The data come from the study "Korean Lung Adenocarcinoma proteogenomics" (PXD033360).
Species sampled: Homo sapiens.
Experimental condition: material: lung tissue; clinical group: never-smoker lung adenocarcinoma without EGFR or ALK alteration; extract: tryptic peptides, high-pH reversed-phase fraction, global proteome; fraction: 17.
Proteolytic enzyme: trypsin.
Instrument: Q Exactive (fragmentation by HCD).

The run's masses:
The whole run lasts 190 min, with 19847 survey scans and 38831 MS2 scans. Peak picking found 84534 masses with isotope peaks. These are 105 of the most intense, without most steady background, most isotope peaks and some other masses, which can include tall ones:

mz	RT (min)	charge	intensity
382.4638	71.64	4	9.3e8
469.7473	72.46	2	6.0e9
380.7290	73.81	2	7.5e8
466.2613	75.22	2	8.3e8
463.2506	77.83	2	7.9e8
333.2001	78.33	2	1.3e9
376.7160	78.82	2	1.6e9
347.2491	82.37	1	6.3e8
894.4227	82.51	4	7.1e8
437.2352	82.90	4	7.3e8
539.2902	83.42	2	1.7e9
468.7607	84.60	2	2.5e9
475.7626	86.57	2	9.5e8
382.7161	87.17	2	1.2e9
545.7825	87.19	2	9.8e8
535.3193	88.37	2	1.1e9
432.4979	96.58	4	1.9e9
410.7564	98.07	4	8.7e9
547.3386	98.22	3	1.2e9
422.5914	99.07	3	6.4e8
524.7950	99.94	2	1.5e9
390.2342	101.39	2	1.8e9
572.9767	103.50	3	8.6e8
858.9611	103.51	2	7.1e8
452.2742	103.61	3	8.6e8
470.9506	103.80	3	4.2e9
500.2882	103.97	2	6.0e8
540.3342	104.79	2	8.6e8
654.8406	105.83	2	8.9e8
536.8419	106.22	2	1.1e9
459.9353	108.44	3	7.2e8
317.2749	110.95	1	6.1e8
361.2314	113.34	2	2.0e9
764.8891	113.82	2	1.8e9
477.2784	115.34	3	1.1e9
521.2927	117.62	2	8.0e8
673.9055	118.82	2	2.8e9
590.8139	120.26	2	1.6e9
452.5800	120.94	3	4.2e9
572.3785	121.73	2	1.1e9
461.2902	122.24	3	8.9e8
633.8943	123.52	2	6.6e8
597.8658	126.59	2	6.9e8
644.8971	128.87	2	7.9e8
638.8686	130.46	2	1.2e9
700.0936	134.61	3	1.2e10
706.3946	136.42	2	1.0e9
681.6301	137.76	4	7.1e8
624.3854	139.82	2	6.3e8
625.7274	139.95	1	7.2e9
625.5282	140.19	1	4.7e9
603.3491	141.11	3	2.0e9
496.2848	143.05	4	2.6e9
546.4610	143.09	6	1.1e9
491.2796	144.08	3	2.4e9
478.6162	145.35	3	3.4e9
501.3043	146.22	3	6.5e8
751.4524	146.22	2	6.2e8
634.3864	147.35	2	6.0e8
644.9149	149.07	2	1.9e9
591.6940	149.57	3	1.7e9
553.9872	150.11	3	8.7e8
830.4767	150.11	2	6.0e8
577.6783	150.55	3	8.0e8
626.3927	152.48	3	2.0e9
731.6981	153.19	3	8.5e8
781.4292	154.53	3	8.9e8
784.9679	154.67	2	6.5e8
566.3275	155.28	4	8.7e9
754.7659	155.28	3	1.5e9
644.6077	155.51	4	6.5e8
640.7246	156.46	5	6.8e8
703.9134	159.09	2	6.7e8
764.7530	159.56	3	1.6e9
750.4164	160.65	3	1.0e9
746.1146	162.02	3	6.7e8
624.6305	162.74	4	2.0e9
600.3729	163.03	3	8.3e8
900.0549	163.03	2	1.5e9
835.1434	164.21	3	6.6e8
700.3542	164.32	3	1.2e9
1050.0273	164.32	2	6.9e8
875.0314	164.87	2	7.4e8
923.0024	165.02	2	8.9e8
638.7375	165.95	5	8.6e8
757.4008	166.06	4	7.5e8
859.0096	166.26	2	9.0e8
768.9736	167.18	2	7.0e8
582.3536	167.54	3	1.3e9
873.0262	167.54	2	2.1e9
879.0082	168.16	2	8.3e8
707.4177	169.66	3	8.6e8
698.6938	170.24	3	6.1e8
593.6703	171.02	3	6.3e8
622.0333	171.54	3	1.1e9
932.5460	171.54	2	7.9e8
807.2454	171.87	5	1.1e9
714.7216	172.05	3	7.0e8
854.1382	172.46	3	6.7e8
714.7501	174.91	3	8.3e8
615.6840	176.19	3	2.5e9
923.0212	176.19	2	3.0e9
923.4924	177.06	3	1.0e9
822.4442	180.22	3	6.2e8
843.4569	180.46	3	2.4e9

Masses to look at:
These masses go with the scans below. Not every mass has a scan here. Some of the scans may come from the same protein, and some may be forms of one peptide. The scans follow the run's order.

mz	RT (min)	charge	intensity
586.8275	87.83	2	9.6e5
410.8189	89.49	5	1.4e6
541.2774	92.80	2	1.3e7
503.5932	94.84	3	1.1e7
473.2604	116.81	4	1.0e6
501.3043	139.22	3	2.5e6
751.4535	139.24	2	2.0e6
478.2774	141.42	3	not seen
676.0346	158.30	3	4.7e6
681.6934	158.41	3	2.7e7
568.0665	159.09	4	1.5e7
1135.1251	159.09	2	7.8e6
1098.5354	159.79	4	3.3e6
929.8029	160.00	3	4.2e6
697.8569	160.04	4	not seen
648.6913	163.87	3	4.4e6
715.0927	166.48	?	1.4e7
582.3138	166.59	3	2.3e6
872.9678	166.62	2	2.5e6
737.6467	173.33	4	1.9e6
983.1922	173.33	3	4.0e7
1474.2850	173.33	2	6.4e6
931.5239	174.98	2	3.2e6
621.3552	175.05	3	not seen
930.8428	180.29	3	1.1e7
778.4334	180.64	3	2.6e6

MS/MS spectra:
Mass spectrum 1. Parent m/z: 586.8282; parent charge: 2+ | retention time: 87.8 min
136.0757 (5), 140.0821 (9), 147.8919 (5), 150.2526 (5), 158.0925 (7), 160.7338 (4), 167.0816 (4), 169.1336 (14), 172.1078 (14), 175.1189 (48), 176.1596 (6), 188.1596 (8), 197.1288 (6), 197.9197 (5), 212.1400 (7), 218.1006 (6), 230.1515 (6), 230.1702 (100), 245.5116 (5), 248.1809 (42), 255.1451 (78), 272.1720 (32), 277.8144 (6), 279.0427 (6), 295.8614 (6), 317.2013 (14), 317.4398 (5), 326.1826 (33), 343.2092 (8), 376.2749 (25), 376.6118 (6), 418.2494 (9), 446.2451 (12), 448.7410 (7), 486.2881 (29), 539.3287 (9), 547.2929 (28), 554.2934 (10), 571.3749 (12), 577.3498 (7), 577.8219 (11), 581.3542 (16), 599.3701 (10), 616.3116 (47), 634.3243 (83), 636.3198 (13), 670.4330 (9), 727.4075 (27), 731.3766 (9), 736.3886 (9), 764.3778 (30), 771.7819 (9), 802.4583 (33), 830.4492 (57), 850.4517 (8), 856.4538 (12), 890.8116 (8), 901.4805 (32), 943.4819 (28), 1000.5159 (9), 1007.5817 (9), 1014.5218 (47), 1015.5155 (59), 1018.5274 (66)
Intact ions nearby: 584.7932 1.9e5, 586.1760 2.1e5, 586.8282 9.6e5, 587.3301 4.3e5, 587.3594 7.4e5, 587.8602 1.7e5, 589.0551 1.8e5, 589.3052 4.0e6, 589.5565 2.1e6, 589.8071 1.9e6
Likeliest peptide: (+229.16)-SETSPVAPR 0.99
Fragment assignments:
y1-NH3+: 158.0925
int. PV-CO: 169.1336
y1+: 175.1189
int. PV: 197.1288
intact tag: 230.1702
y2-NH3+: 255.1451
y2+: 272.1720
b1+: 317.2013
y3-NH3+: 326.1826
y3+: 343.2092
a2+: 418.2494
b2+: 446.2451
y5+: 539.3287
b3+: 547.2929
precursor-H2O++: 577.8219
b4-H2O+: 616.3116
b4+: 634.3243
y7+: 727.4075
b5+: 731.3766
b6+: 830.4492
y8+: 856.4538
b7+: 901.4805

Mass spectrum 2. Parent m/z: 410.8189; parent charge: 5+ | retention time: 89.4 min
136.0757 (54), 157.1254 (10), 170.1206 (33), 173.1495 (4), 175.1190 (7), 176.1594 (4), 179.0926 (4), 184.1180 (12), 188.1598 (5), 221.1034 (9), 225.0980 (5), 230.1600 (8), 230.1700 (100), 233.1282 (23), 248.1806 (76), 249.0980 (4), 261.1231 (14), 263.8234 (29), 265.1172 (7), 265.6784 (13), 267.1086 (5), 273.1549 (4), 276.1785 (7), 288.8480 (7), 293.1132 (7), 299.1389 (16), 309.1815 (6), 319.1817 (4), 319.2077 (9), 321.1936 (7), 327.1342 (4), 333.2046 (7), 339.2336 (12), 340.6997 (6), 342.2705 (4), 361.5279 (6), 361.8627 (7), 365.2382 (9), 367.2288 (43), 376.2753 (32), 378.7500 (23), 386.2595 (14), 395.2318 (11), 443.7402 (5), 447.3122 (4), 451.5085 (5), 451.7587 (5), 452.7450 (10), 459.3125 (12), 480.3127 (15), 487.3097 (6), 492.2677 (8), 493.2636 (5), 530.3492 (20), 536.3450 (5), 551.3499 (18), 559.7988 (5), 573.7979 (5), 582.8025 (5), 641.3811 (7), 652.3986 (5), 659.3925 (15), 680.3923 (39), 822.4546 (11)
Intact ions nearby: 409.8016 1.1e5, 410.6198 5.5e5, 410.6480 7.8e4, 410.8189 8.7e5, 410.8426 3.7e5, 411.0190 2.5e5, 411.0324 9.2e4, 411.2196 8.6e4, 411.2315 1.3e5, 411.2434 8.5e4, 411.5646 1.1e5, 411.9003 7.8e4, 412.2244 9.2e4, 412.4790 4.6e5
Likeliest peptide: (+229.16)-HLAEHSPYYEAM(+15.99)K(+229.16) 0.90
Fragment assignments:
immonium Y: 136.0757
b1++: 184.1180
intact tag: 230.1700
b5+++: 273.1549
b3++: 276.1785
a1+: 339.2336
b4++: 340.6997
b1+: 367.2288
y1+: 376.2753
b6-H2O++: 443.7402
b6++: 452.7450
y2-CH4SO+: 459.3125
b2+: 480.3127
b7-H2O++: 492.2677
y3-CH4SO+: 530.3492
b3+: 551.3499
b8++: 582.8025
a4+: 652.3986
y4-CH4SO+: 659.3925
b4+: 680.3923
y5-CH4SO+: 822.4546

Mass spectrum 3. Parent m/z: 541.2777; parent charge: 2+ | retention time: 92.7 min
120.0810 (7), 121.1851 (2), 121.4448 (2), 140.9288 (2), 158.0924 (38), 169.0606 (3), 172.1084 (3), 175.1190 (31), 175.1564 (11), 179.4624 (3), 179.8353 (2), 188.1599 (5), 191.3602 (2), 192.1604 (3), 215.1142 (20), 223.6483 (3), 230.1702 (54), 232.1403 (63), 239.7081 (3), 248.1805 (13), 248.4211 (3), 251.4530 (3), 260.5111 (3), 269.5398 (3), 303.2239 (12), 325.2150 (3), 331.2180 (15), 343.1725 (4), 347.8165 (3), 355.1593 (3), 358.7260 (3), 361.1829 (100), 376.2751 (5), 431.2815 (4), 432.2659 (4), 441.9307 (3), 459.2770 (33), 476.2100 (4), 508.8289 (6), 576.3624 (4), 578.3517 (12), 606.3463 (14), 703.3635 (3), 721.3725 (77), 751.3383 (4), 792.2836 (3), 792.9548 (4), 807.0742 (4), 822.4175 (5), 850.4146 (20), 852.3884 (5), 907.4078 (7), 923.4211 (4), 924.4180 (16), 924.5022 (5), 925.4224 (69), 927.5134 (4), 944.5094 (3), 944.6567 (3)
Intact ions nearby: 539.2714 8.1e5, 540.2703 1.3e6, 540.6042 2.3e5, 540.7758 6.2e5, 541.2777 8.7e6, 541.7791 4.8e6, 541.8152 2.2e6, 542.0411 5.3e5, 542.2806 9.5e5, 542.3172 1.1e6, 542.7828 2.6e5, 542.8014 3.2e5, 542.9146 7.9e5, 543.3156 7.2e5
Likeliest peptide: (+229.16)-TQFDEGR 0.99
Fragment assignments:
immonium F: 120.0810
y1-NH3+: 158.0924
y1+: 175.1190
y2-NH3+: 215.1142
intact tag: 230.1702
y2+: 232.1403
a1+: 303.2239
b1+: 331.2180
y3-H2O+: 343.1725
y3+: 361.1829
a2+: 431.2815
b2+: 459.2770
y4+: 476.2100
a3+: 578.3517
b3+: 606.3463
b4-H2O+: 703.3635
b4+: 721.3725
y6+: 751.3383
a5+: 822.4175
b5+: 850.4146

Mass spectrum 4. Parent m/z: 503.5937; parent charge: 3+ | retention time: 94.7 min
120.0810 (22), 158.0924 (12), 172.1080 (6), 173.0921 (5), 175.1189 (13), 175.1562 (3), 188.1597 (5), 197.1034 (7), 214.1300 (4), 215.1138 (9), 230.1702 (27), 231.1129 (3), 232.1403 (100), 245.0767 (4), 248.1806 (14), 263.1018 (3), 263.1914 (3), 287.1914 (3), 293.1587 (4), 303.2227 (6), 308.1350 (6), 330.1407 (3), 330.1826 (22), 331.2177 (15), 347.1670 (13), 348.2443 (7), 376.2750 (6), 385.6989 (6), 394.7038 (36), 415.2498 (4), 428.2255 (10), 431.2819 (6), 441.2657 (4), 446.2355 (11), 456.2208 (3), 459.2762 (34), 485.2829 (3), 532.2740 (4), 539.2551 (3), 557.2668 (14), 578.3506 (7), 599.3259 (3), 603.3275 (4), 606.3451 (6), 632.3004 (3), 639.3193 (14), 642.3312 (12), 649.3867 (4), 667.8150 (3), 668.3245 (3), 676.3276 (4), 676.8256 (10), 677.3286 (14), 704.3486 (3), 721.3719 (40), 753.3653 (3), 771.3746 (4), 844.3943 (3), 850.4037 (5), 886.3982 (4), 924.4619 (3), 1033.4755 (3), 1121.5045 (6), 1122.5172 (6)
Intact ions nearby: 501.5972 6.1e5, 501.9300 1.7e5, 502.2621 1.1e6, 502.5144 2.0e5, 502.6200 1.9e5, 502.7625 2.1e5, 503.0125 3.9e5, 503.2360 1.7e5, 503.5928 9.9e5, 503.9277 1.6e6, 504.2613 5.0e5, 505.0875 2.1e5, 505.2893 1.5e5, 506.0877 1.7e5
Compared with scan 3, the neutral mass is about 427.22 Da heavier. The peaks in common include scan 3's b1+, b2+, b3+, b4+, y1+ and y2+.
Likeliest peptide: (+229.16)-TQFDEGRVDGR 0.99
Fragment assignments:
immonium F: 120.0810
y1-NH3+: 158.0924
y1+: 175.1189
y2-H2O+: 214.1300
y2-NH3+: 215.1138
intact tag: 230.1702
y2+: 232.1403
int. DE: 245.0767
int. FD: 263.1018
y5-NH3++: 293.1587
a1+: 303.2227
y3-NH3+: 330.1407
y6++: 330.1826
b1+: 331.2177
y3+: 347.1670
y7-H2O++: 385.6989
y7++: 394.7038
y4-H2O+: 428.2255
a2+: 431.2819
b2-H2O+: 441.2657
y4+: 446.2355
b2+: 459.2762
b7++: 532.2740
a3+: 578.3506
b3+: 606.3451
b9++: 639.3193
y6-NH3+: 642.3312
b4-NH3+: 704.3486
b4+: 721.3719
y7-NH3+: 771.3746
y8-NH3+: 886.3982
y9-NH3+: 1033.4755

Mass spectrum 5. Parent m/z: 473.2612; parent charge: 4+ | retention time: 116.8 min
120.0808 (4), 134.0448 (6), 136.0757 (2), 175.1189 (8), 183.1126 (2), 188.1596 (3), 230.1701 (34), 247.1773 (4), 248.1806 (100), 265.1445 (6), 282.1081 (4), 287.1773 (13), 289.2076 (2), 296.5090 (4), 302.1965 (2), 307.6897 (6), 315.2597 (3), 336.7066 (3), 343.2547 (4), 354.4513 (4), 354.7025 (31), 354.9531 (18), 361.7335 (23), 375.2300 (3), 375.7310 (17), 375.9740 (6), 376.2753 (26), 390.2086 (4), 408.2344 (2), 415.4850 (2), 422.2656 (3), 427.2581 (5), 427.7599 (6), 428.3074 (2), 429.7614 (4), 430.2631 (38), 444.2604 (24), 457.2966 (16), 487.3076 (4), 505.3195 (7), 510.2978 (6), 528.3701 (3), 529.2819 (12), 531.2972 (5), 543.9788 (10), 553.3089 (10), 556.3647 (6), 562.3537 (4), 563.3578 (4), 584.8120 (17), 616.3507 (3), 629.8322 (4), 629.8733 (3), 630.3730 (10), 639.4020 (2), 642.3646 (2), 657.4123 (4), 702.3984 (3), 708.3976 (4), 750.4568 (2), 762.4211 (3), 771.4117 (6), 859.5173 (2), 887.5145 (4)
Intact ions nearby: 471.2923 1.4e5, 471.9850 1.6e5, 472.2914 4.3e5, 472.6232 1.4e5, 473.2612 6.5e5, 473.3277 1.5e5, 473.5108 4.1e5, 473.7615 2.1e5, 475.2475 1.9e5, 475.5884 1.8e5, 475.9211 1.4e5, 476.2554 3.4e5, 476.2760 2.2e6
Likeliest peptide: unknown

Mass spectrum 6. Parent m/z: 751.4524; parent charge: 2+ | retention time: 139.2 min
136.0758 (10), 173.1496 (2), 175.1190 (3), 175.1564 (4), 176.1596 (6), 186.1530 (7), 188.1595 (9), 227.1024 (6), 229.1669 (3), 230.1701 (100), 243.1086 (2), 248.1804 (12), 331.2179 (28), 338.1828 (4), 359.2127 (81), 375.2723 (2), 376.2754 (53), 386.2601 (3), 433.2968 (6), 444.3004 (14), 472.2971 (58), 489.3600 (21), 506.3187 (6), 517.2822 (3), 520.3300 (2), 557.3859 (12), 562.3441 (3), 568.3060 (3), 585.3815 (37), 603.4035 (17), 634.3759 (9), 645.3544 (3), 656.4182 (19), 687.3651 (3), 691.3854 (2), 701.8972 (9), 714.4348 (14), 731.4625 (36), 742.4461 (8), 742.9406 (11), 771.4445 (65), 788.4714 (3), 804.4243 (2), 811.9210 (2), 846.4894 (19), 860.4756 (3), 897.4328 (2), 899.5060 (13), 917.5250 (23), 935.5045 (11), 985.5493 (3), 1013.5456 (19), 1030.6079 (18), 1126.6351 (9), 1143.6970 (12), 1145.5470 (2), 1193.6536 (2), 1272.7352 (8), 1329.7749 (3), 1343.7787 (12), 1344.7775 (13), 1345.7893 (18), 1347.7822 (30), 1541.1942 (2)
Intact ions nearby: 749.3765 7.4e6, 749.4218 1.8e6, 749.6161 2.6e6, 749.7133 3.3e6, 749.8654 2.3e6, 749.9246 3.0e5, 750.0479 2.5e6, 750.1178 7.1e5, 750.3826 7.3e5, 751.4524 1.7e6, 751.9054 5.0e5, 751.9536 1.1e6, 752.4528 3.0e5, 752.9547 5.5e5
Likeliest peptide: (+229.16)-ELLADQNLK(+229.16) 0.99
Fragment assignments:
intact tag: 230.1701
int. QN: 243.1086
a1+: 331.2179
b1+: 359.2127
y1+: 376.2754
a2+: 444.3004
b2+: 472.2971
y2+: 489.3600
a3+: 557.3859
b3+: 585.3815
y3+: 603.4035
b4+: 656.4182
y4-NH3+: 714.4348
y4+: 731.4625
precursor-H2O++: 742.4461
precursor-NH3++: 742.9406
b5+: 771.4445
y5+: 846.4894
b6+: 899.5060
y6+: 917.5250
a7+: 985.5493
b7+: 1013.5456
y7+: 1030.6079
b8+: 1126.6351
y8+: 1143.6970

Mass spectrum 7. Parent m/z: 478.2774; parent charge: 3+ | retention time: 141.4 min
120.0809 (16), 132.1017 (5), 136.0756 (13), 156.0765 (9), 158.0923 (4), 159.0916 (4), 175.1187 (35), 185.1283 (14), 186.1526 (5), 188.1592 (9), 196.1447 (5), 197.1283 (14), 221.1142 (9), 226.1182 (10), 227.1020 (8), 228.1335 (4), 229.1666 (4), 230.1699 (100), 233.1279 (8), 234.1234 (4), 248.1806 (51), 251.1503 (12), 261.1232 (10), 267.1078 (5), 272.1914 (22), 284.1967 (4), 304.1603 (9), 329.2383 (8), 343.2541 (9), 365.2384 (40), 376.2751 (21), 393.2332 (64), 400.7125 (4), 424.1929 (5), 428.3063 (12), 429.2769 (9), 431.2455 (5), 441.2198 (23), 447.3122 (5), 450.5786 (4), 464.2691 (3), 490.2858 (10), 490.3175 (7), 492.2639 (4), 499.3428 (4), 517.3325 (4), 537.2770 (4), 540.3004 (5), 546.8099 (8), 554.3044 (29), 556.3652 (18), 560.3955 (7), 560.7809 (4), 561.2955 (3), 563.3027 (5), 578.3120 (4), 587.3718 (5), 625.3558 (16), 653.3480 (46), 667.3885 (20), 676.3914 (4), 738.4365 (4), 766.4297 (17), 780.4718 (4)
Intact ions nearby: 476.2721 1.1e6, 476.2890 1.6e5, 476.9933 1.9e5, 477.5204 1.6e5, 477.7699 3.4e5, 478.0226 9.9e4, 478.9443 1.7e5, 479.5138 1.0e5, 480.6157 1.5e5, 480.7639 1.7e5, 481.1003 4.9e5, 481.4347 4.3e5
Likeliest peptide: (+229.16)-YPYLLLHER 0.99
Fragment assignments:
immonium Y: 136.0756
y1-NH3+: 158.0923
y1+: 175.1187
y3++: 221.1142
intact tag: 230.1699
int. PY-CO: 233.1279
int. LH: 251.1503
int. PY: 261.1232
int. HE: 267.1078
y2+: 304.1603
a1+: 365.2384
b1+: 393.2332
y3-NH3+: 424.1929
y3+: 441.2198
b2+: 490.2858
y4-NH3+: 537.2770
y4+: 554.3044
a3+: 625.3558
b3+: 653.3480
y5+: 667.3885
a4+: 738.4365
b4+: 766.4297
y6+: 780.4718

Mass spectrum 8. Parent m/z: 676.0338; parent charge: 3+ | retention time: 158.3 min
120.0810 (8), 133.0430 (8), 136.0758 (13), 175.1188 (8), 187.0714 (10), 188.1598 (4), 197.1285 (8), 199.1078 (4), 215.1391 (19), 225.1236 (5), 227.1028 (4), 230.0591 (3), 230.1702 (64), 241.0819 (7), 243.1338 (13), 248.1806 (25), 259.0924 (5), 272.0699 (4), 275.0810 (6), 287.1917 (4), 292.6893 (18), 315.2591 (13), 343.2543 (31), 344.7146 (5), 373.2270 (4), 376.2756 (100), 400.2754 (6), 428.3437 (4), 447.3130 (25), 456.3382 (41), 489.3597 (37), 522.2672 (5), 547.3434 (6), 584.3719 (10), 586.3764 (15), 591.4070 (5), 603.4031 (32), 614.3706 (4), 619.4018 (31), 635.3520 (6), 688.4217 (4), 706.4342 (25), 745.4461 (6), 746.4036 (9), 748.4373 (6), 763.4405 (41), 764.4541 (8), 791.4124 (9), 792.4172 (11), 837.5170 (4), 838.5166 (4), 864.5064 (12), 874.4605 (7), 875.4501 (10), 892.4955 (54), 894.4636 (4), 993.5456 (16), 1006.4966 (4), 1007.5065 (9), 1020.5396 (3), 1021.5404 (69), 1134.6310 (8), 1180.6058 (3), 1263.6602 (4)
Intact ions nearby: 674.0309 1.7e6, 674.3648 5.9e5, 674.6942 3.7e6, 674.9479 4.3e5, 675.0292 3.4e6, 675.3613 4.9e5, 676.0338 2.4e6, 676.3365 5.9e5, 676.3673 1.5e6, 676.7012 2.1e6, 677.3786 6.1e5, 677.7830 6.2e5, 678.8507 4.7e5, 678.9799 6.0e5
Likeliest peptide: (+229.16)-IIYSGEELEC(+57.02)NLK(+229.16) 0.99
Fragment assignments:
immonium C(cam): 133.0430
immonium Y: 136.0758
int. GE: 187.0714
int. EL-CO: 215.1391
int. EL-H2O: 225.1236
intact tag: 230.1702
int. EE-H2O: 241.0819
int. EL: 243.1338
int. EE: 259.0924
int. C(+57.02)N: 275.0810
a1+: 315.2591
b1+: 343.2543
y1+: 376.2756
a2+: 428.3437
b2+: 456.3382
y2+: 489.3597
y3-NH3+: 586.3764
a3+: 591.4070
y3+: 603.4031
b3+: 619.4018
b4-H2O+: 688.4217
b4+: 706.4342
b5-H2O+: 745.4461
y4-NH3+: 746.4036
a6+: 864.5064
y5-H2O+: 874.4605
y5-NH3+: 875.4501
b6+: 892.4955
a7+: 993.5456
b7+: 1021.5404
b8+: 1134.6310
b9+: 1263.6602

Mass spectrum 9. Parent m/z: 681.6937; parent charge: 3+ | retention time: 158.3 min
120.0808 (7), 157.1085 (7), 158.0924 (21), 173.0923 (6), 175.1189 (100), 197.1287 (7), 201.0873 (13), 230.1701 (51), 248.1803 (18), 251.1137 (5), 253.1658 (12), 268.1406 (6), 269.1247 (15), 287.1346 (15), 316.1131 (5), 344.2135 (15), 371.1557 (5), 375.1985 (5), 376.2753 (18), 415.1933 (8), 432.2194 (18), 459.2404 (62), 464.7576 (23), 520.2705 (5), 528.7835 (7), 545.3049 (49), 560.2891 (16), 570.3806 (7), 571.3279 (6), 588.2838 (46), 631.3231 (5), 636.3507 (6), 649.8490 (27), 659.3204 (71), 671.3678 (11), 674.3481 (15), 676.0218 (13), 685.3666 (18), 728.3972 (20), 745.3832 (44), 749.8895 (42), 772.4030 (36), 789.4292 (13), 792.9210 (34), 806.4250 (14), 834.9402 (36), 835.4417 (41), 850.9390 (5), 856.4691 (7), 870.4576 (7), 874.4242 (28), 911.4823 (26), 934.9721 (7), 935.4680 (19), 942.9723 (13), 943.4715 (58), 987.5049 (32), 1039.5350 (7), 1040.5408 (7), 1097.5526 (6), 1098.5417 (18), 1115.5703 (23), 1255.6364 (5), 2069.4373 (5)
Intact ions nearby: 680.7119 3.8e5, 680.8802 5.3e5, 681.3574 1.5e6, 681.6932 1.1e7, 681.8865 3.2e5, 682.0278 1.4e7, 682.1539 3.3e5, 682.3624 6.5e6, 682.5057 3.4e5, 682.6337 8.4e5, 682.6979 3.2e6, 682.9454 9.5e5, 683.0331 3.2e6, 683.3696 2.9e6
Likeliest peptide: (+229.16)-NDEALRQLEAELGAER 0.99
Fragment assignments:
y1-H2O+: 157.1085
y1-NH3+: 158.0924
int. EA-CO: 173.0923
y1+: 175.1189
int. EA: 201.0873
intact tag: 230.1701
y2-NH3+: 287.1346
int. DEA: 316.1131
b1+: 344.2135
y3+: 375.1985
y4-NH3+: 415.1933
y4+: 432.2194
b2+: 459.2404
b6++: 464.7576
b7-NH3++: 520.2705
b7++: 528.7835
y5+: 545.3049
a3+: 560.2891
b3+: 588.2838
a4+: 631.3231
b9++: 649.8490
b4+: 659.3204
y6+: 674.3481
precursor-NH3+++: 676.0218
b10++: 685.3666
y13++: 728.3972
y7+: 745.3832
b11++: 749.8895
b5+: 772.4030
y14++: 792.9210
b12++: 806.4250
b13++: 834.9402
b13++ 13C: 835.4417
b14++: 870.4576
y8+: 874.4242
b6-NH3+: 911.4823
b15++: 934.9721
y9+: 987.5049
b7-NH3+: 1039.5350
b7-NH3+ 13C: 1040.5408
y10-H2O+: 1097.5526
y10-NH3+: 1098.5417
y10+: 1115.5703

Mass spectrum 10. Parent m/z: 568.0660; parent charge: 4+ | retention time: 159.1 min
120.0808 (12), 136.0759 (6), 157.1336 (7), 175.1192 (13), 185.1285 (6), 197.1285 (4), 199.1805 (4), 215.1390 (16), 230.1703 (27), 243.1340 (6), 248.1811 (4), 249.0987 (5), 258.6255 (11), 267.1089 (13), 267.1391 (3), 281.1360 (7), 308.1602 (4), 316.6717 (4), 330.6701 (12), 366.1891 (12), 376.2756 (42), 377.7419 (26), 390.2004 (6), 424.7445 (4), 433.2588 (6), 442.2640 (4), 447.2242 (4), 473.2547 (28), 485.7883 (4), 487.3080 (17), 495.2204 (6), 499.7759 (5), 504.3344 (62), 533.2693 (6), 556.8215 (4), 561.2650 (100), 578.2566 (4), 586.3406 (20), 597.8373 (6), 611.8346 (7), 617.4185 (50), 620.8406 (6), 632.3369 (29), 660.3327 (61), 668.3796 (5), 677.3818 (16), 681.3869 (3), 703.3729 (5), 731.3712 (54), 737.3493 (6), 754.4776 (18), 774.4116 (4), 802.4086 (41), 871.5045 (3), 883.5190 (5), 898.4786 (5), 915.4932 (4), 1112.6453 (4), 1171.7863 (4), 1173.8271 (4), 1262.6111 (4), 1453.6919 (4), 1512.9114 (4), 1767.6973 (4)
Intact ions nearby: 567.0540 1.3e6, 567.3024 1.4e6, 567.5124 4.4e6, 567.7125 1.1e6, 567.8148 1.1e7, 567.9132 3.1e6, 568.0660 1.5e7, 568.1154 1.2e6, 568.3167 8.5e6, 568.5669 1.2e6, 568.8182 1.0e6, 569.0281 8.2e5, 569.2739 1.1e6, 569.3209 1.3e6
Likeliest peptide: (+229.16)-C(+57.02)GNVAAILELDEHLQK(+229.16) as its M+1 isotope 0.99
Fragment assignments:
int. AI-CO: 157.1336
int. AI: 185.1285
int. LE-CO: 215.1390
intact tag: 230.1703
int. LE: 243.1340
int. EH-H2O: 249.0987
int. EH: 267.1089
y1+: 376.2756
y4++: 377.7419
b1+: 390.2004
y5-H2O++: 433.2588
y5++: 442.2640
b2+: 447.2242
y2-NH3+: 487.3080
int. LDEH: 495.2204
y6++: 499.7759
y2+: 504.3344
a3+: 533.2693
b3+: 561.2650
y8-H2O++: 611.8346
y3+: 617.4185
y8++: 620.8406
a4+: 632.3369
b4+: 660.3327
y9-H2O++: 668.3796
y9++: 677.3818
a5+: 703.3729
b5+: 731.3712
y4+: 754.4776
a6+: 774.4116
b6+: 802.4086
y5+: 883.5190
b7+: 915.4932

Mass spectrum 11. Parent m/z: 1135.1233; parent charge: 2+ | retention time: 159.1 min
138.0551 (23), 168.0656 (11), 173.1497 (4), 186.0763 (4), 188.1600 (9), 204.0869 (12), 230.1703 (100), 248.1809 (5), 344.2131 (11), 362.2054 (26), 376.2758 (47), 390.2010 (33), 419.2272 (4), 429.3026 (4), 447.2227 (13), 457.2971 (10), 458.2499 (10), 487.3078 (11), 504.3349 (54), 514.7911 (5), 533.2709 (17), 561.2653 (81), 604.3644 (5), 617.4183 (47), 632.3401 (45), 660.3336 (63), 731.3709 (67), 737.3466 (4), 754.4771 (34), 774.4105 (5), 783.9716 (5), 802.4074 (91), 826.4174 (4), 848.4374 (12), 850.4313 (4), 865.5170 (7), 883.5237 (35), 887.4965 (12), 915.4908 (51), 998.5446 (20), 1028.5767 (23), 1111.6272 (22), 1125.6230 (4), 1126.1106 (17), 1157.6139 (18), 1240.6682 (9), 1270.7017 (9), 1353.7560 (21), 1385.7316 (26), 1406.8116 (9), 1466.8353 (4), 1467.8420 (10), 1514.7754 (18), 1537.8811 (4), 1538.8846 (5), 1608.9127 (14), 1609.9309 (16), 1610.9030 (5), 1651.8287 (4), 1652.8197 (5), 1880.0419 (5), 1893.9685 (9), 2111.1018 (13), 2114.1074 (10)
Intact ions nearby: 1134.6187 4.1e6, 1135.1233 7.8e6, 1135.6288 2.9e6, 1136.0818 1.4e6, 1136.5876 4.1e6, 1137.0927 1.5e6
Likeliest peptide: (+229.16)-C(+57.02)GNVAAILELDEHLQK(+229.16) as its M+1 isotope 0.99
Fragment assignments:
intact tag: 230.1703
a1+: 362.2054
y1+: 376.2758
b1+: 390.2010
a2+: 419.2272
b2+: 447.2227
y2-NH3+: 487.3078
y2+: 504.3349
a3+: 533.2709
b3+: 561.2653
y3+: 617.4183
a4+: 632.3401
b4+: 660.3336
b5+: 731.3709
y4+: 754.4771
a6+: 774.4105
b6+: 802.4074
b13++: 826.4174
y5-H2O+: 865.5170
y5+: 883.5237
a7+: 887.4965
b7+: 915.4908
y6+: 998.5446
b8+: 1028.5767
y7+: 1111.6272
precursor-H2O++: 1125.6230
precursor-NH3++: 1126.1106
b9+: 1157.6139
y8+: 1240.6682
b10+: 1270.7017
y9+: 1353.7560
b11+: 1385.7316
y10+: 1466.8353
y10+ 13C: 1467.8420
b12+: 1514.7754
y11+: 1537.8811
y11+ 13C: 1538.8846
y12+: 1608.9127
b13+: 1651.8287
b13+ 13C: 1652.8197

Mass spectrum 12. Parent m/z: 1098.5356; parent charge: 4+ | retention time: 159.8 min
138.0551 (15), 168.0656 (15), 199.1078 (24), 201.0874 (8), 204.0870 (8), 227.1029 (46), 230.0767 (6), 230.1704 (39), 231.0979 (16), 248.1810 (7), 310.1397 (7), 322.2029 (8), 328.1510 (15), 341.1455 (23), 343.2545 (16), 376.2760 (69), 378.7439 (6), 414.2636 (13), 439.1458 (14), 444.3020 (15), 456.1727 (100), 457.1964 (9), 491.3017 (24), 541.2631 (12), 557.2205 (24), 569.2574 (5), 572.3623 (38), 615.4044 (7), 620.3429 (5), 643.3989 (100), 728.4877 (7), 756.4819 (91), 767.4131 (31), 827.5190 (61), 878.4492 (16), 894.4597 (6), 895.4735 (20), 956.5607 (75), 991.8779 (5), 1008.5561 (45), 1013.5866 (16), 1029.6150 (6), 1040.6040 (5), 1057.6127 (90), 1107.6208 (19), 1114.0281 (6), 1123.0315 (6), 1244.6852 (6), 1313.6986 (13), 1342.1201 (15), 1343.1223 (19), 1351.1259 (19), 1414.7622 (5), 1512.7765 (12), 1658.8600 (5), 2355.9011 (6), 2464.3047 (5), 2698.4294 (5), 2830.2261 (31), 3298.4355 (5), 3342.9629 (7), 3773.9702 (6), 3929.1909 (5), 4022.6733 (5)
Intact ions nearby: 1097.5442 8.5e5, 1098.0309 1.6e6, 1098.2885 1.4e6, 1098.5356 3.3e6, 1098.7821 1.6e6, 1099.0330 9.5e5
Likeliest peptide: (+229.16)-LTQAIAETPENDIPETEVEDDEGWM(+15.99)SHVLQFEDK(+229.16) as its M+1 isotope 0.60; or (+229.16)-LTQAIAETPENDIP(+15.99)ETEVEDDEGWMSHVLQFEDK(+229.16) as its M+1 isotope 0.20
The site of the modification is ambiguous.
Fragment assignments, taking the likeliest candidate:
int. TP: 199.1078
int. AE: 201.0874
int. PE: 227.1029
int. ND: 230.0767
intact tag: 230.1704
int. ET: 231.0979
int. ETP-H2O: 310.1397
int. ETP: 328.1510
int. PEN: 341.1455
b1+: 343.2545
y1+: 376.2760
b2+: 444.3020
int. PEND: 456.1727
int. ETPE: 457.1964
y2+: 491.3017
int. PENDI: 569.2574
b3+: 572.3623
a4+: 615.4044
y3+: 620.3429
b4+: 643.3989
a5+: 728.4877
b5+: 756.4819
y4+: 767.4131
b6+: 827.5190
y5-NH3+: 878.4492
y5+: 895.4735
b7+: 956.5607
y6+: 1008.5561
a8+: 1029.6150
b8+: 1057.6127
y7+: 1107.6208
y8+: 1244.6852
y9-H2O+: 1313.6986
y10-CH4SO+: 1414.7622
b12+: 1512.7765

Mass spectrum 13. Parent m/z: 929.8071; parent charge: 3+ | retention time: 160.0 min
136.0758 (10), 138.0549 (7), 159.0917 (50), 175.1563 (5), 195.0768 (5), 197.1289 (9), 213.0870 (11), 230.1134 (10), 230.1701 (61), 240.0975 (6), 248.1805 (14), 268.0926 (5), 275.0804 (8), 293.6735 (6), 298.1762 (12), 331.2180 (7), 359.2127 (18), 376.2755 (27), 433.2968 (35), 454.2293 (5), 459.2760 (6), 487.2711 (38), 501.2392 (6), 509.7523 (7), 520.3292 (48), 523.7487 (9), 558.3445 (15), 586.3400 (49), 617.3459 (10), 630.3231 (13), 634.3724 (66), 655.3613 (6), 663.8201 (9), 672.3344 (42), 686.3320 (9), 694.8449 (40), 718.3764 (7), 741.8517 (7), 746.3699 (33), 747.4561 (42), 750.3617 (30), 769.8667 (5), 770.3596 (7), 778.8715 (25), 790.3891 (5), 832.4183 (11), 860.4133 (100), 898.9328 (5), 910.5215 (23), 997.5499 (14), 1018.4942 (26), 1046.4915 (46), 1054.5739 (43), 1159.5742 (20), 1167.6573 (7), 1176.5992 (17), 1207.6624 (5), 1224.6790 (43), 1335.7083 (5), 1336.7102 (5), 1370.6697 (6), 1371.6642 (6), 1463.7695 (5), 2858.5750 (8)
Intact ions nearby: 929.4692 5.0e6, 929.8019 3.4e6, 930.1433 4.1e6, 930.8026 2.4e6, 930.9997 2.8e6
Likeliest peptide: (+229.16)-EQVC(+57.02)NWLM(+15.99)EQGLGSYLNSGK(+229.16) 0.90
Fragment assignments:
immonium Y: 136.0758
immonium W: 159.0917
intact tag: 230.1701
int. C(+57.02)N: 275.0804
a1+: 331.2180
b1+: 359.2127
y1+: 376.2755
y2+: 433.2968
a2+: 459.2760
b2+: 487.2711
y3+: 520.3292
a3+: 558.3445
b3+: 586.3400
y4-NH3+: 617.3459
y4+: 634.3724
a4+: 718.3764
b4+: 746.3699
y5+: 747.4561
a5+: 832.4183
b5+: 860.4133
y6+: 910.5215
y7+: 997.5499
a6+: 1018.4942
b6+: 1046.4915
y8+: 1054.5739
b7+: 1159.5742
y9+: 1167.6573
y10-NH3+: 1207.6624
y10+: 1224.6790
y11-NH3+: 1335.7083
y11-NH3+ 13C: 1336.7102
b9-CH4SO+: 1371.6642
y12-H2O+: 1463.7695

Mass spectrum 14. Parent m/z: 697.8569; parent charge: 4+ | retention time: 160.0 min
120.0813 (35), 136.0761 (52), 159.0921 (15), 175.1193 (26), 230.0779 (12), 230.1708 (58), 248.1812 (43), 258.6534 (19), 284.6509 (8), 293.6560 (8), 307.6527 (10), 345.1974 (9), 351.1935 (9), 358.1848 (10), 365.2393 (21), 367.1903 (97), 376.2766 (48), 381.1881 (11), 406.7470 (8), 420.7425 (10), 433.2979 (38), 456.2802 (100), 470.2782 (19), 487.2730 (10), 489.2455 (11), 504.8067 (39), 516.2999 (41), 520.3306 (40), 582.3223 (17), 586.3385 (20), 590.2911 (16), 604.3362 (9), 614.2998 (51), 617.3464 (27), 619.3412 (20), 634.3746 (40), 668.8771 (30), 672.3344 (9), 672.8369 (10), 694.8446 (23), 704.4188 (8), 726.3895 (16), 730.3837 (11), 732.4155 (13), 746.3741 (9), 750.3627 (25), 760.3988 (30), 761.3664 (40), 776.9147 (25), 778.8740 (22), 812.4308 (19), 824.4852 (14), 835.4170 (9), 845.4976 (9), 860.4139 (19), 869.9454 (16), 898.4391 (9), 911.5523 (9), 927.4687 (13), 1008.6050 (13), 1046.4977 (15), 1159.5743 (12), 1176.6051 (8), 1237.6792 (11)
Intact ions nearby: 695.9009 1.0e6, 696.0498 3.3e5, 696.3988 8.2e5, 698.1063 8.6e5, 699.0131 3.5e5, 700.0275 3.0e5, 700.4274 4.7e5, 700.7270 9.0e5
Likeliest peptide: (+229.16)-EQVC(+57.02)NWLM(+15.99)EQGLGSYLNSGK(+229.16) as its M+1 isotope 0.90
Fragment assignments:
immonium Y: 136.0761
immonium W: 159.0921
intact tag: 230.1708
y1+: 376.2766
y2+: 433.2979
b2+: 487.2730
y3+: 520.3306
b3+: 586.3385
y10-NH3++: 604.3362
y4-NH3+: 617.3464
y4+: 634.3746
b4+: 746.3741
b5+: 860.4139
b6+: 1046.4977
b7+: 1159.5743

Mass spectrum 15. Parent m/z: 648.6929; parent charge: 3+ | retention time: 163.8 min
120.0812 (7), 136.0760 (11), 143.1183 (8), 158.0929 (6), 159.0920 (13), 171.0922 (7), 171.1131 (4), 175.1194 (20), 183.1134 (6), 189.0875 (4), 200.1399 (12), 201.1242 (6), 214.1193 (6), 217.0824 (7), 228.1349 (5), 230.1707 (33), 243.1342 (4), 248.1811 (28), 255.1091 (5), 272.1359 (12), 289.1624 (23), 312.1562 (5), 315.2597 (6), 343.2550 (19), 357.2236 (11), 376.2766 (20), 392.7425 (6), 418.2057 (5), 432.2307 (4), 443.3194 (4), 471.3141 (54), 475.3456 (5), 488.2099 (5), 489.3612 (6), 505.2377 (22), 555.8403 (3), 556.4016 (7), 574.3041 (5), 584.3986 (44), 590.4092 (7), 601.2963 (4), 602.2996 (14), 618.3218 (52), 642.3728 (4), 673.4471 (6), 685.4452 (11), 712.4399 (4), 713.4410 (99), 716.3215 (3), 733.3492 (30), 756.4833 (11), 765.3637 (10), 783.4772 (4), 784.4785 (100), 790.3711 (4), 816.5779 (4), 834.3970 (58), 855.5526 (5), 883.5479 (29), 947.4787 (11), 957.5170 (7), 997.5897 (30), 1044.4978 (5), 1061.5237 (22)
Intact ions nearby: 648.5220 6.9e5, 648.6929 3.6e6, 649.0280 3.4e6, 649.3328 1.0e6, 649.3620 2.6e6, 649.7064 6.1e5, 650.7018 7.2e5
Likeliest peptide: (+229.16)-LQLEAVNITDLSENR 0.99
Fragment assignments:
int. AV-CO: 143.1183
y1-NH3+: 158.0929
int. AV: 171.1131
y1+: 175.1194
int. LS-H2O: 183.1134
int. TD-CO: 189.0875
int. NI-CO: 200.1399
int. LS: 201.1242
int. VN: 214.1193
int. TD: 217.0824
int. NI: 228.1349
intact tag: 230.1707
int. LE: 243.1342
y2-NH3+: 272.1359
y2+: 289.1624
a1+: 315.2597
b1+: 343.2550
y3+: 418.2057
a2+: 443.3194
b2+: 471.3141
y4-NH3+: 488.2099
y4+: 505.2377
a3+: 556.4016
b3+: 584.3986
y5-NH3+: 601.2963
y5+: 618.3218
a4+: 685.4452
b4+: 713.4410
y6-NH3+: 716.3215
y6+: 733.3492
a5+: 756.4833
b5+: 784.4785
y7+: 834.3970
a6+: 855.5526
b6+: 883.5479
y8+: 947.4787
b7+: 997.5897
y9-NH3+: 1044.4978
y9+: 1061.5237

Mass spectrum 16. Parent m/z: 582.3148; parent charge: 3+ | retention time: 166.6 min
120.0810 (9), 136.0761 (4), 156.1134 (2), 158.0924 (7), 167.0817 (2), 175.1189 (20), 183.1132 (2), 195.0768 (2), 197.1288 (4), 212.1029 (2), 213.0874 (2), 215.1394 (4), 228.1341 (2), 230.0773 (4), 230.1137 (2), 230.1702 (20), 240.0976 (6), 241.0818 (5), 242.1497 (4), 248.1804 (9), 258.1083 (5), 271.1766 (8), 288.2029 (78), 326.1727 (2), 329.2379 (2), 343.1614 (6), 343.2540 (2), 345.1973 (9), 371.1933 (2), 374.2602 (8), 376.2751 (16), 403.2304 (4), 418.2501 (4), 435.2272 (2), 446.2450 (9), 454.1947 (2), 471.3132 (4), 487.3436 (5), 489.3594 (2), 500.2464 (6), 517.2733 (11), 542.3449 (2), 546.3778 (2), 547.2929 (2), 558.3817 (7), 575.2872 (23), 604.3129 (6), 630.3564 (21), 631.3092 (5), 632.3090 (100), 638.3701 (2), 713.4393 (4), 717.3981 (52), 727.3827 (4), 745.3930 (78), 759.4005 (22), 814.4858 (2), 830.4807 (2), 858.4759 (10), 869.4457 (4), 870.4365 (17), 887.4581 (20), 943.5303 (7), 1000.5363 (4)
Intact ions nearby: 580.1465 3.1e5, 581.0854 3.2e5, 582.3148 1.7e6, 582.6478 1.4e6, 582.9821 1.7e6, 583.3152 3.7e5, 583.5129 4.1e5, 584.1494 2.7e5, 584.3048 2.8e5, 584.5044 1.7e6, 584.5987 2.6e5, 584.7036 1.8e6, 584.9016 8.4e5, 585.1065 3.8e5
Likeliest peptide: (+229.16)-DTEGLIQEINDLR 0.99
Fragment assignments:
y1-NH3+: 158.0924
y1+: 175.1189
int. IN: 228.1341
int. ND: 230.0773
int. QE-CO: 230.1137
intact tag: 230.1702
int. QE-H2O: 240.0976
int. IQ: 242.1497
int. QE: 258.1083
y2-NH3+: 271.1766
y2+: 288.2029
int. IND: 343.1614
b1+: 345.1973
int. IQE: 371.1933
y3+: 403.2304
a2+: 418.2501
y7-H2O++: 435.2272
b2+: 446.2450
y4-NH3+: 500.2464
y4+: 517.2733
a3+: 547.2929
b3+: 575.2872
a4+: 604.3129
y5+: 630.3564
b4+: 632.3090
a5+: 717.3981
b5-H2O+: 727.3827
b5+: 745.3930
y6+: 759.4005
a6+: 830.4807
b6+: 858.4759
y7-H2O+: 869.4457
y7-NH3+: 870.4365
y7+: 887.4581
y8+: 1000.5363

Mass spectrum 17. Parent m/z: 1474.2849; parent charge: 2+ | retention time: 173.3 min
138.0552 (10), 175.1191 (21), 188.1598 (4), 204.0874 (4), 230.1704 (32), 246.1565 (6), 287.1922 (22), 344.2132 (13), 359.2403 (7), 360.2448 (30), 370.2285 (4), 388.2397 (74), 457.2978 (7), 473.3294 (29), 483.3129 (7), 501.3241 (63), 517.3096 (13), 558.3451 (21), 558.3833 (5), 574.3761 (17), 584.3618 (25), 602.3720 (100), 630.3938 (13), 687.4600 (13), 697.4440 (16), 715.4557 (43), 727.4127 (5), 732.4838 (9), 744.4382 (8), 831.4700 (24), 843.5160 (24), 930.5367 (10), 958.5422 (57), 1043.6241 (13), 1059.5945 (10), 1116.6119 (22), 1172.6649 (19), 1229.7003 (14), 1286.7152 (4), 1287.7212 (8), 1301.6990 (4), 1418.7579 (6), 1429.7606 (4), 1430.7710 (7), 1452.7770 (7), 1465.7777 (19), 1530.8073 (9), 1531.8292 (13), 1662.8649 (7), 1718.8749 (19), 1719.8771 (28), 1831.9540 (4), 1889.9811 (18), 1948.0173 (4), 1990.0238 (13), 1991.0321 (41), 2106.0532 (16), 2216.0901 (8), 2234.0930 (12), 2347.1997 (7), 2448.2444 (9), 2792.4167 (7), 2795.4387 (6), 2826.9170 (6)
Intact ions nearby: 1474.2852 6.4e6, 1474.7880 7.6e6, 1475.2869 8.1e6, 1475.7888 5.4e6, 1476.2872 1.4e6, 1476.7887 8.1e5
Likeliest peptide: (+229.16)-GTITIQDTGIGMTQEELVSNLGTIAR 0.99
Fragment assignments:
y1+: 175.1191
intact tag: 230.1704
y2+: 246.1565
b1+: 287.1922
y3+: 359.2403
a2+: 360.2448
b2-H2O+: 370.2285
b2+: 388.2397
a3+: 473.3294
b3-H2O+: 483.3129
b3+: 501.3241
y5+: 517.3096
a4+: 574.3761
b4-H2O+: 584.3618
b4+: 602.3720
y6+: 630.3938
a5+: 687.4600
b5-H2O+: 697.4440
b5+: 715.4557
y7-NH3+: 727.4127
y7+: 744.4382
y8+: 831.4700
b6+: 843.5160
y9+: 930.5367
b7+: 958.5422
y10+: 1043.6241
b8+: 1059.5945
b9+: 1116.6119
y11+: 1172.6649
b10+: 1229.7003
b11+: 1286.7152
y12+: 1301.6990
y13+: 1429.7606
precursor-NH3++: 1465.7777
y14+: 1530.8073
y16+: 1718.8749
y16+ 13C: 1719.8771
y17+: 1831.9540
y19+: 1990.0238
y21-NH3+: 2216.0901

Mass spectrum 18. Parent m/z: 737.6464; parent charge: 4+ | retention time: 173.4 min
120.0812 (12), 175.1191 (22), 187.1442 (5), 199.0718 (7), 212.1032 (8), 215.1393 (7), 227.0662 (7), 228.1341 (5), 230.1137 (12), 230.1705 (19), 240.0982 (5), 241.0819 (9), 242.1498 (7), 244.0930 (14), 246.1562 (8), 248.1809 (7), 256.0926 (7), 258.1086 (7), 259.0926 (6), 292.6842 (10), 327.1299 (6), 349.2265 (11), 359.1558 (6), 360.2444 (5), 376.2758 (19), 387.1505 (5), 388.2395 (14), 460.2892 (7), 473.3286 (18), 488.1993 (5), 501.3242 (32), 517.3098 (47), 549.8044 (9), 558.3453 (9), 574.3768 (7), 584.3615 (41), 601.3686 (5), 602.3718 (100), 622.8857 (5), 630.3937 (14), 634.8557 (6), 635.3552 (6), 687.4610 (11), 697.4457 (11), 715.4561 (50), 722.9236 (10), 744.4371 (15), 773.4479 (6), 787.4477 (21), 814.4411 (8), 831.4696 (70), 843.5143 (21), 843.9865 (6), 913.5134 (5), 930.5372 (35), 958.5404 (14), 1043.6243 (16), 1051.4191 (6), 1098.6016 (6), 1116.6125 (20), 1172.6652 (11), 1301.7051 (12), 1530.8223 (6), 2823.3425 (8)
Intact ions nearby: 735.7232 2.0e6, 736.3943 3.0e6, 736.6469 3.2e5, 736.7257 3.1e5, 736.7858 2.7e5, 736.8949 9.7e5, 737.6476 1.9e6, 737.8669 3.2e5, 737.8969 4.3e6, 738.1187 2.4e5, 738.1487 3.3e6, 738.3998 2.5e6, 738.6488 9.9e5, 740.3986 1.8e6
Same neutral mass as scan 17, in a different charge state and at about the same time. The peaks in common include scan 17's y6+, y7+, y8+, y9+, y10+, y11+, y12+ and y14+.
Likeliest peptide: (+229.16)-GTITIQDTGIGMTQEELVSNLGTIAR 0.99
Fragment assignments:
y1+: 175.1191
int. TI-CO: 187.1442
int. TQ-H2O: 212.1032
int. TI: 215.1393
int. NL: 228.1341
int. TQ: 230.1137
intact tag: 230.1705
int. QE-H2O: 240.0982
int. EE-H2O: 241.0819
int. IQ: 242.1498
int. QD: 244.0930
y2+: 246.1562
int. QE: 258.1086
int. EE: 259.0926
int. TQE: 359.1558
a2+: 360.2444
int. QEE: 387.1505
b2+: 388.2395
y4+: 460.2892
a3+: 473.3286
int. TQEE: 488.1993
b3+: 501.3242
y5+: 517.3098
a4+: 574.3768
b4-H2O+: 584.3615
b4+: 602.3718
y6+: 630.3937
a5+: 687.4610
b5-H2O+: 697.4457
b5+: 715.4561
y7+: 744.4371
y8-NH3+: 814.4411
y8+: 831.4696
b6+: 843.5143
y9-NH3+: 913.5134
y9+: 930.5372
b7+: 958.5404
y10+: 1043.6243
b9-H2O+: 1098.6016
b9+: 1116.6125
y11+: 1172.6652
y12+: 1301.7051
y14+: 1530.8223

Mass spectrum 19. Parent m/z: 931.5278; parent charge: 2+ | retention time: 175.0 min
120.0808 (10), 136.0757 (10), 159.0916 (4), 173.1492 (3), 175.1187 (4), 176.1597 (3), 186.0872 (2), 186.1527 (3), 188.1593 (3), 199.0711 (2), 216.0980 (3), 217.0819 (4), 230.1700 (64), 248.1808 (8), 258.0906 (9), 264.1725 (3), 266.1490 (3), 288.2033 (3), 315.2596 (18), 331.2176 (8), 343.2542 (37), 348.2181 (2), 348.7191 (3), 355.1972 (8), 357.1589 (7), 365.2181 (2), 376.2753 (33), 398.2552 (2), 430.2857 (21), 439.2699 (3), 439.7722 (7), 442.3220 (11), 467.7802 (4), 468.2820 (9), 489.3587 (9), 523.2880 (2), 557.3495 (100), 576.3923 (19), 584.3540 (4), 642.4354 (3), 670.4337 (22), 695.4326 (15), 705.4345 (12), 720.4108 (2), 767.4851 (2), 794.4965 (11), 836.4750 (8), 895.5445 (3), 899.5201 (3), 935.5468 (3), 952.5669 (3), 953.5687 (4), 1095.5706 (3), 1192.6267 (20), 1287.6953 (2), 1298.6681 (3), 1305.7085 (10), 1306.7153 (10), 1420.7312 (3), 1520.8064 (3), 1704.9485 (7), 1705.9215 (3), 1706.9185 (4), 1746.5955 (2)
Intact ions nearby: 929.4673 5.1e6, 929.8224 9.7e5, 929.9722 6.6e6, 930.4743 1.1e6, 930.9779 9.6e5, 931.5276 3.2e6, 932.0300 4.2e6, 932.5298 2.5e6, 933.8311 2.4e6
Likeliest peptide: (+229.16)-LVDLPC(+57.02)VMESLK(+229.16) 0.99
Fragment assignments:
int. ES-H2O: 199.0711
int. ES: 217.0819
intact tag: 230.1700
int. PC(+57.02): 258.0906
a1+: 315.2596
b1+: 343.2542
int. PC(+57.02)V: 357.1589
y1+: 376.2753
b2+: 442.3220
y2+: 489.3587
b3+: 557.3495
y3+: 576.3923
a4+: 642.4354
b4+: 670.4337
y4+: 705.4345
b5+: 767.4851
y5+: 836.4750
y6+: 935.5468
y7+: 1095.5706
y8+: 1192.6267
y9-H2O+: 1287.6953
y9+: 1305.7085
y9+ 13C: 1306.7153
y10+: 1420.7312

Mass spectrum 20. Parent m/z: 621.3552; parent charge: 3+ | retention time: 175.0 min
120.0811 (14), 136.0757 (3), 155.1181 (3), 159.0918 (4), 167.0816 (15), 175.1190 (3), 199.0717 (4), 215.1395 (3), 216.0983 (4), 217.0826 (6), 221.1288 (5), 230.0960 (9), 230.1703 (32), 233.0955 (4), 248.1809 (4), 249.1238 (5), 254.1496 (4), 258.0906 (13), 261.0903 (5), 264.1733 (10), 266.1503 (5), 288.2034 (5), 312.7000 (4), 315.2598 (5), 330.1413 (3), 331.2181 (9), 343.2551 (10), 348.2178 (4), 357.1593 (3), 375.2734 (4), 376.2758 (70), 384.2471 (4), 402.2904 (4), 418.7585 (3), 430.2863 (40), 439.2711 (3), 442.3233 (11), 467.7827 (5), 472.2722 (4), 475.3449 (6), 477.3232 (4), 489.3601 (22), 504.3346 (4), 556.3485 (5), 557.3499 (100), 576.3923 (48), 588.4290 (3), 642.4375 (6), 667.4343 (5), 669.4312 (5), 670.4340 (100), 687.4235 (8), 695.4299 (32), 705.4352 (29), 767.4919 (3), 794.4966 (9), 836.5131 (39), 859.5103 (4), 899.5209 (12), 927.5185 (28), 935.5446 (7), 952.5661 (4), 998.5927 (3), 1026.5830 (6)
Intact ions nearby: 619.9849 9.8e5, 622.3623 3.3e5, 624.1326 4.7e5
Same neutral mass as scan 19, in a different charge state and at about the same time. The peaks in common include that scan's b3+, b4+, b5+, y1+, y2+, y3+, y4+ and y6+.
Likeliest peptide: (+229.16)-LVDLPC(+57.02)VMESLK(+229.16) 0.99
Fragment assignments:
int. ES-H2O: 199.0717
int. ES: 217.0826
int. PC(+57.02)-CO: 230.0960
intact tag: 230.1703
int. ME-CO: 233.0955
int. PC(+57.02): 258.0906
int. ME: 261.0903
a1+: 315.2598
b1+: 343.2551
int. PC(+57.02)V: 357.1593
y1+: 376.2758
b2+: 442.3233
y2+: 489.3601
b3+: 557.3499
y3+: 576.3923
a4+: 642.4375
b4+: 670.4340
y4-H2O+: 687.4235
y4+: 705.4352
b5+: 767.4919
a6+: 899.5209
b6+: 927.5185
y6+: 935.5446
a7+: 998.5927
b7+: 1026.5830

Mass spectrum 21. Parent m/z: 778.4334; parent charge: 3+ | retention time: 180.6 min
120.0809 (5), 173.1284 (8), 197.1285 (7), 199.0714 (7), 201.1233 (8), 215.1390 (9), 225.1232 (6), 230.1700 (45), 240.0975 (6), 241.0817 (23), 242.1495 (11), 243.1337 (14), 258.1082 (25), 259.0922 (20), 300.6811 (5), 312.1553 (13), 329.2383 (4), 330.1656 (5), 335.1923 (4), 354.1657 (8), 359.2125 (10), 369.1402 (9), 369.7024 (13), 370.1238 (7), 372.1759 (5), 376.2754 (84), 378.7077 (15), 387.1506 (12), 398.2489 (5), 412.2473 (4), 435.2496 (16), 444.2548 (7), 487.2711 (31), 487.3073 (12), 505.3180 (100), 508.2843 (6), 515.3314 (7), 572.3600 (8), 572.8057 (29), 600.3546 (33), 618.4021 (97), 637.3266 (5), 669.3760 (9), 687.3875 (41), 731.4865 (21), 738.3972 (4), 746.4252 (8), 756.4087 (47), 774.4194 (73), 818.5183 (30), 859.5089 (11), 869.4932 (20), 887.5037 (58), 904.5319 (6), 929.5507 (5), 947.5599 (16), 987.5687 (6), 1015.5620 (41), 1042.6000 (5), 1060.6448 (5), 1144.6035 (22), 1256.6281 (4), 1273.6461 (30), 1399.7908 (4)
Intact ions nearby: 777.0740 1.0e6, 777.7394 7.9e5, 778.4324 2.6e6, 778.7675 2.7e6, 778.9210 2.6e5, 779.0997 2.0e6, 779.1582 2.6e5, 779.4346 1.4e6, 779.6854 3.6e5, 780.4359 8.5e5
Likeliest peptide: (+229.16)-EQLSSLQEELESLLEK(+229.16) 0.99
Fragment assignments:
int. LS-CO: 173.1284
int. LS: 201.1233
int. EL-CO: 215.1390
int. EL-H2O: 225.1232
intact tag: 230.1700
int. QE-H2O: 240.0975
int. EE-H2O: 241.0817
int. QL: 242.1495
int. EL: 243.1337
int. QE: 258.1082
int. EE: 259.0922
int. LES-H2O: 312.1553
int. LES: 330.1656
int. EEL-H2O: 354.1657
b1+: 359.2125
int. QEE-H2O: 369.1402
int. EEL: 372.1759
y1+: 376.2754
int. QEE: 387.1506
b2+: 487.2711
y2-H2O+: 487.3073
y2+: 505.3180
a3+: 572.3600
b3+: 600.3546
y3+: 618.4021
b4-H2O+: 669.3760
b4+: 687.3875
y4+: 731.4865
a5+: 746.4252
b5-H2O+: 756.4087
b5+: 774.4194
y5+: 818.5183
a6+: 859.5089
b6-H2O+: 869.4932
b6+: 887.5037
y6-H2O+: 929.5507
y6+: 947.5599
a7+: 987.5687
b7+: 1015.5620
y7+: 1060.6448
b8+: 1144.6035
b9-NH3+: 1256.6281
b9+: 1273.6461

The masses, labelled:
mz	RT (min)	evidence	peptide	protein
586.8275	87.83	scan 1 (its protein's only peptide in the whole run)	(+229.16)-SETSPVAPR	RAPGEF2 (rests on one peptide)
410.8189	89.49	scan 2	(+229.16)-HLAEHSPYYEAM(+15.99)K(+229.16)	TRAP1
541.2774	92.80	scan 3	(+229.16)-TQFDEGR	PPFIBP1
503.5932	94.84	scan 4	(+229.16)-TQFDEGRVDGR	PPFIBP1
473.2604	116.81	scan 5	unlabelled	-
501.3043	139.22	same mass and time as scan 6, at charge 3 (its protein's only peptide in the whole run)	(+229.16)-ELLADQNLK(+229.16)	RRP1B (rests on one peptide)
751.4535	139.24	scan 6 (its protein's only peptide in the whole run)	(+229.16)-ELLADQNLK(+229.16)	RRP1B (rests on one peptide)
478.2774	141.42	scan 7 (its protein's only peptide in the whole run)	(+229.16)-YPYLLLHER	SETX (rests on one peptide)
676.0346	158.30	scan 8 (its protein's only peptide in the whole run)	(+229.16)-IIYSGEELEC(+57.02)NLK(+229.16)	FNDC3B (rests on one peptide)
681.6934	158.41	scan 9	(+229.16)-NDEALRQLEAELGAER	SPR
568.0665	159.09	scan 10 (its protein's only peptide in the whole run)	(+229.16)-C(+57.02)GNVAAILELDEHLQK(+229.16) as its M+1 isotope	PPP4C (rests on one peptide)
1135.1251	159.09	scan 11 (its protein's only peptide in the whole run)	(+229.16)-C(+57.02)GNVAAILELDEHLQK(+229.16) as its M+1 isotope	PPP4C (rests on one peptide)
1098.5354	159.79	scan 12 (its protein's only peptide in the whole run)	(+229.16)-LTQAIAETPENDIPETEVEDDEGWM(+15.99)SHVLQFEDK(+229.16) as its M+1 isotope (site uncertain)	CWC27 (rests on one peptide)
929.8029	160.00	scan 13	(+229.16)-EQVC(+57.02)NWLM(+15.99)EQGLGSYLNSGK(+229.16)	PPFIBP1
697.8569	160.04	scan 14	(+229.16)-EQVC(+57.02)NWLM(+15.99)EQGLGSYLNSGK(+229.16) as its M+1 isotope	PPFIBP1
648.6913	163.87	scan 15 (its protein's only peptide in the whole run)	(+229.16)-LQLEAVNITDLSENR	IL1RN (rests on one peptide)
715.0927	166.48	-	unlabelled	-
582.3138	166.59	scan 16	(+229.16)-DTEGLIQEINDLR	PPFIBP1
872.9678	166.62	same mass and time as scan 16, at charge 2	(+229.16)-DTEGLIQEINDLR	PPFIBP1
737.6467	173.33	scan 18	(+229.16)-GTITIQDTGIGMTQEELVSNLGTIAR	TRAP1
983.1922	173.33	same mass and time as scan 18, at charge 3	(+229.16)-GTITIQDTGIGMTQEELVSNLGTIAR	TRAP1
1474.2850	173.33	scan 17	(+229.16)-GTITIQDTGIGMTQEELVSNLGTIAR	TRAP1
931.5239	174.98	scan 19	(+229.16)-LVDLPC(+57.02)VMESLK(+229.16)	TAF7
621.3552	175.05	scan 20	(+229.16)-LVDLPC(+57.02)VMESLK(+229.16)	TAF7
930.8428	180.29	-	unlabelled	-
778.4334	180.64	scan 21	(+229.16)-EQLSSLQEELESLLEK(+229.16)	TAF7

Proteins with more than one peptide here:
- Scans 2, 17 and 18: 2 peptides of Heat shock protein 75 kDa, mitochondrial (TRAP1, Q12931). These scans cover residues 152-177 and 506-518 of its 704 residues.
- Scans 3, 4, 13, 14 and 16: 4 peptides of Liprin-beta-1 (PPFIBP1, Q86W92). These scans cover residues 199-211, 650-669 and 738-748 of its 1011 residues.
- Scans 19, 20 and 21: 2 peptides of Transcription initiation factor TFIID subunit 7 (TAF7, Q15545). These scans cover residues 67-78 and 334-349 of its 349 residues.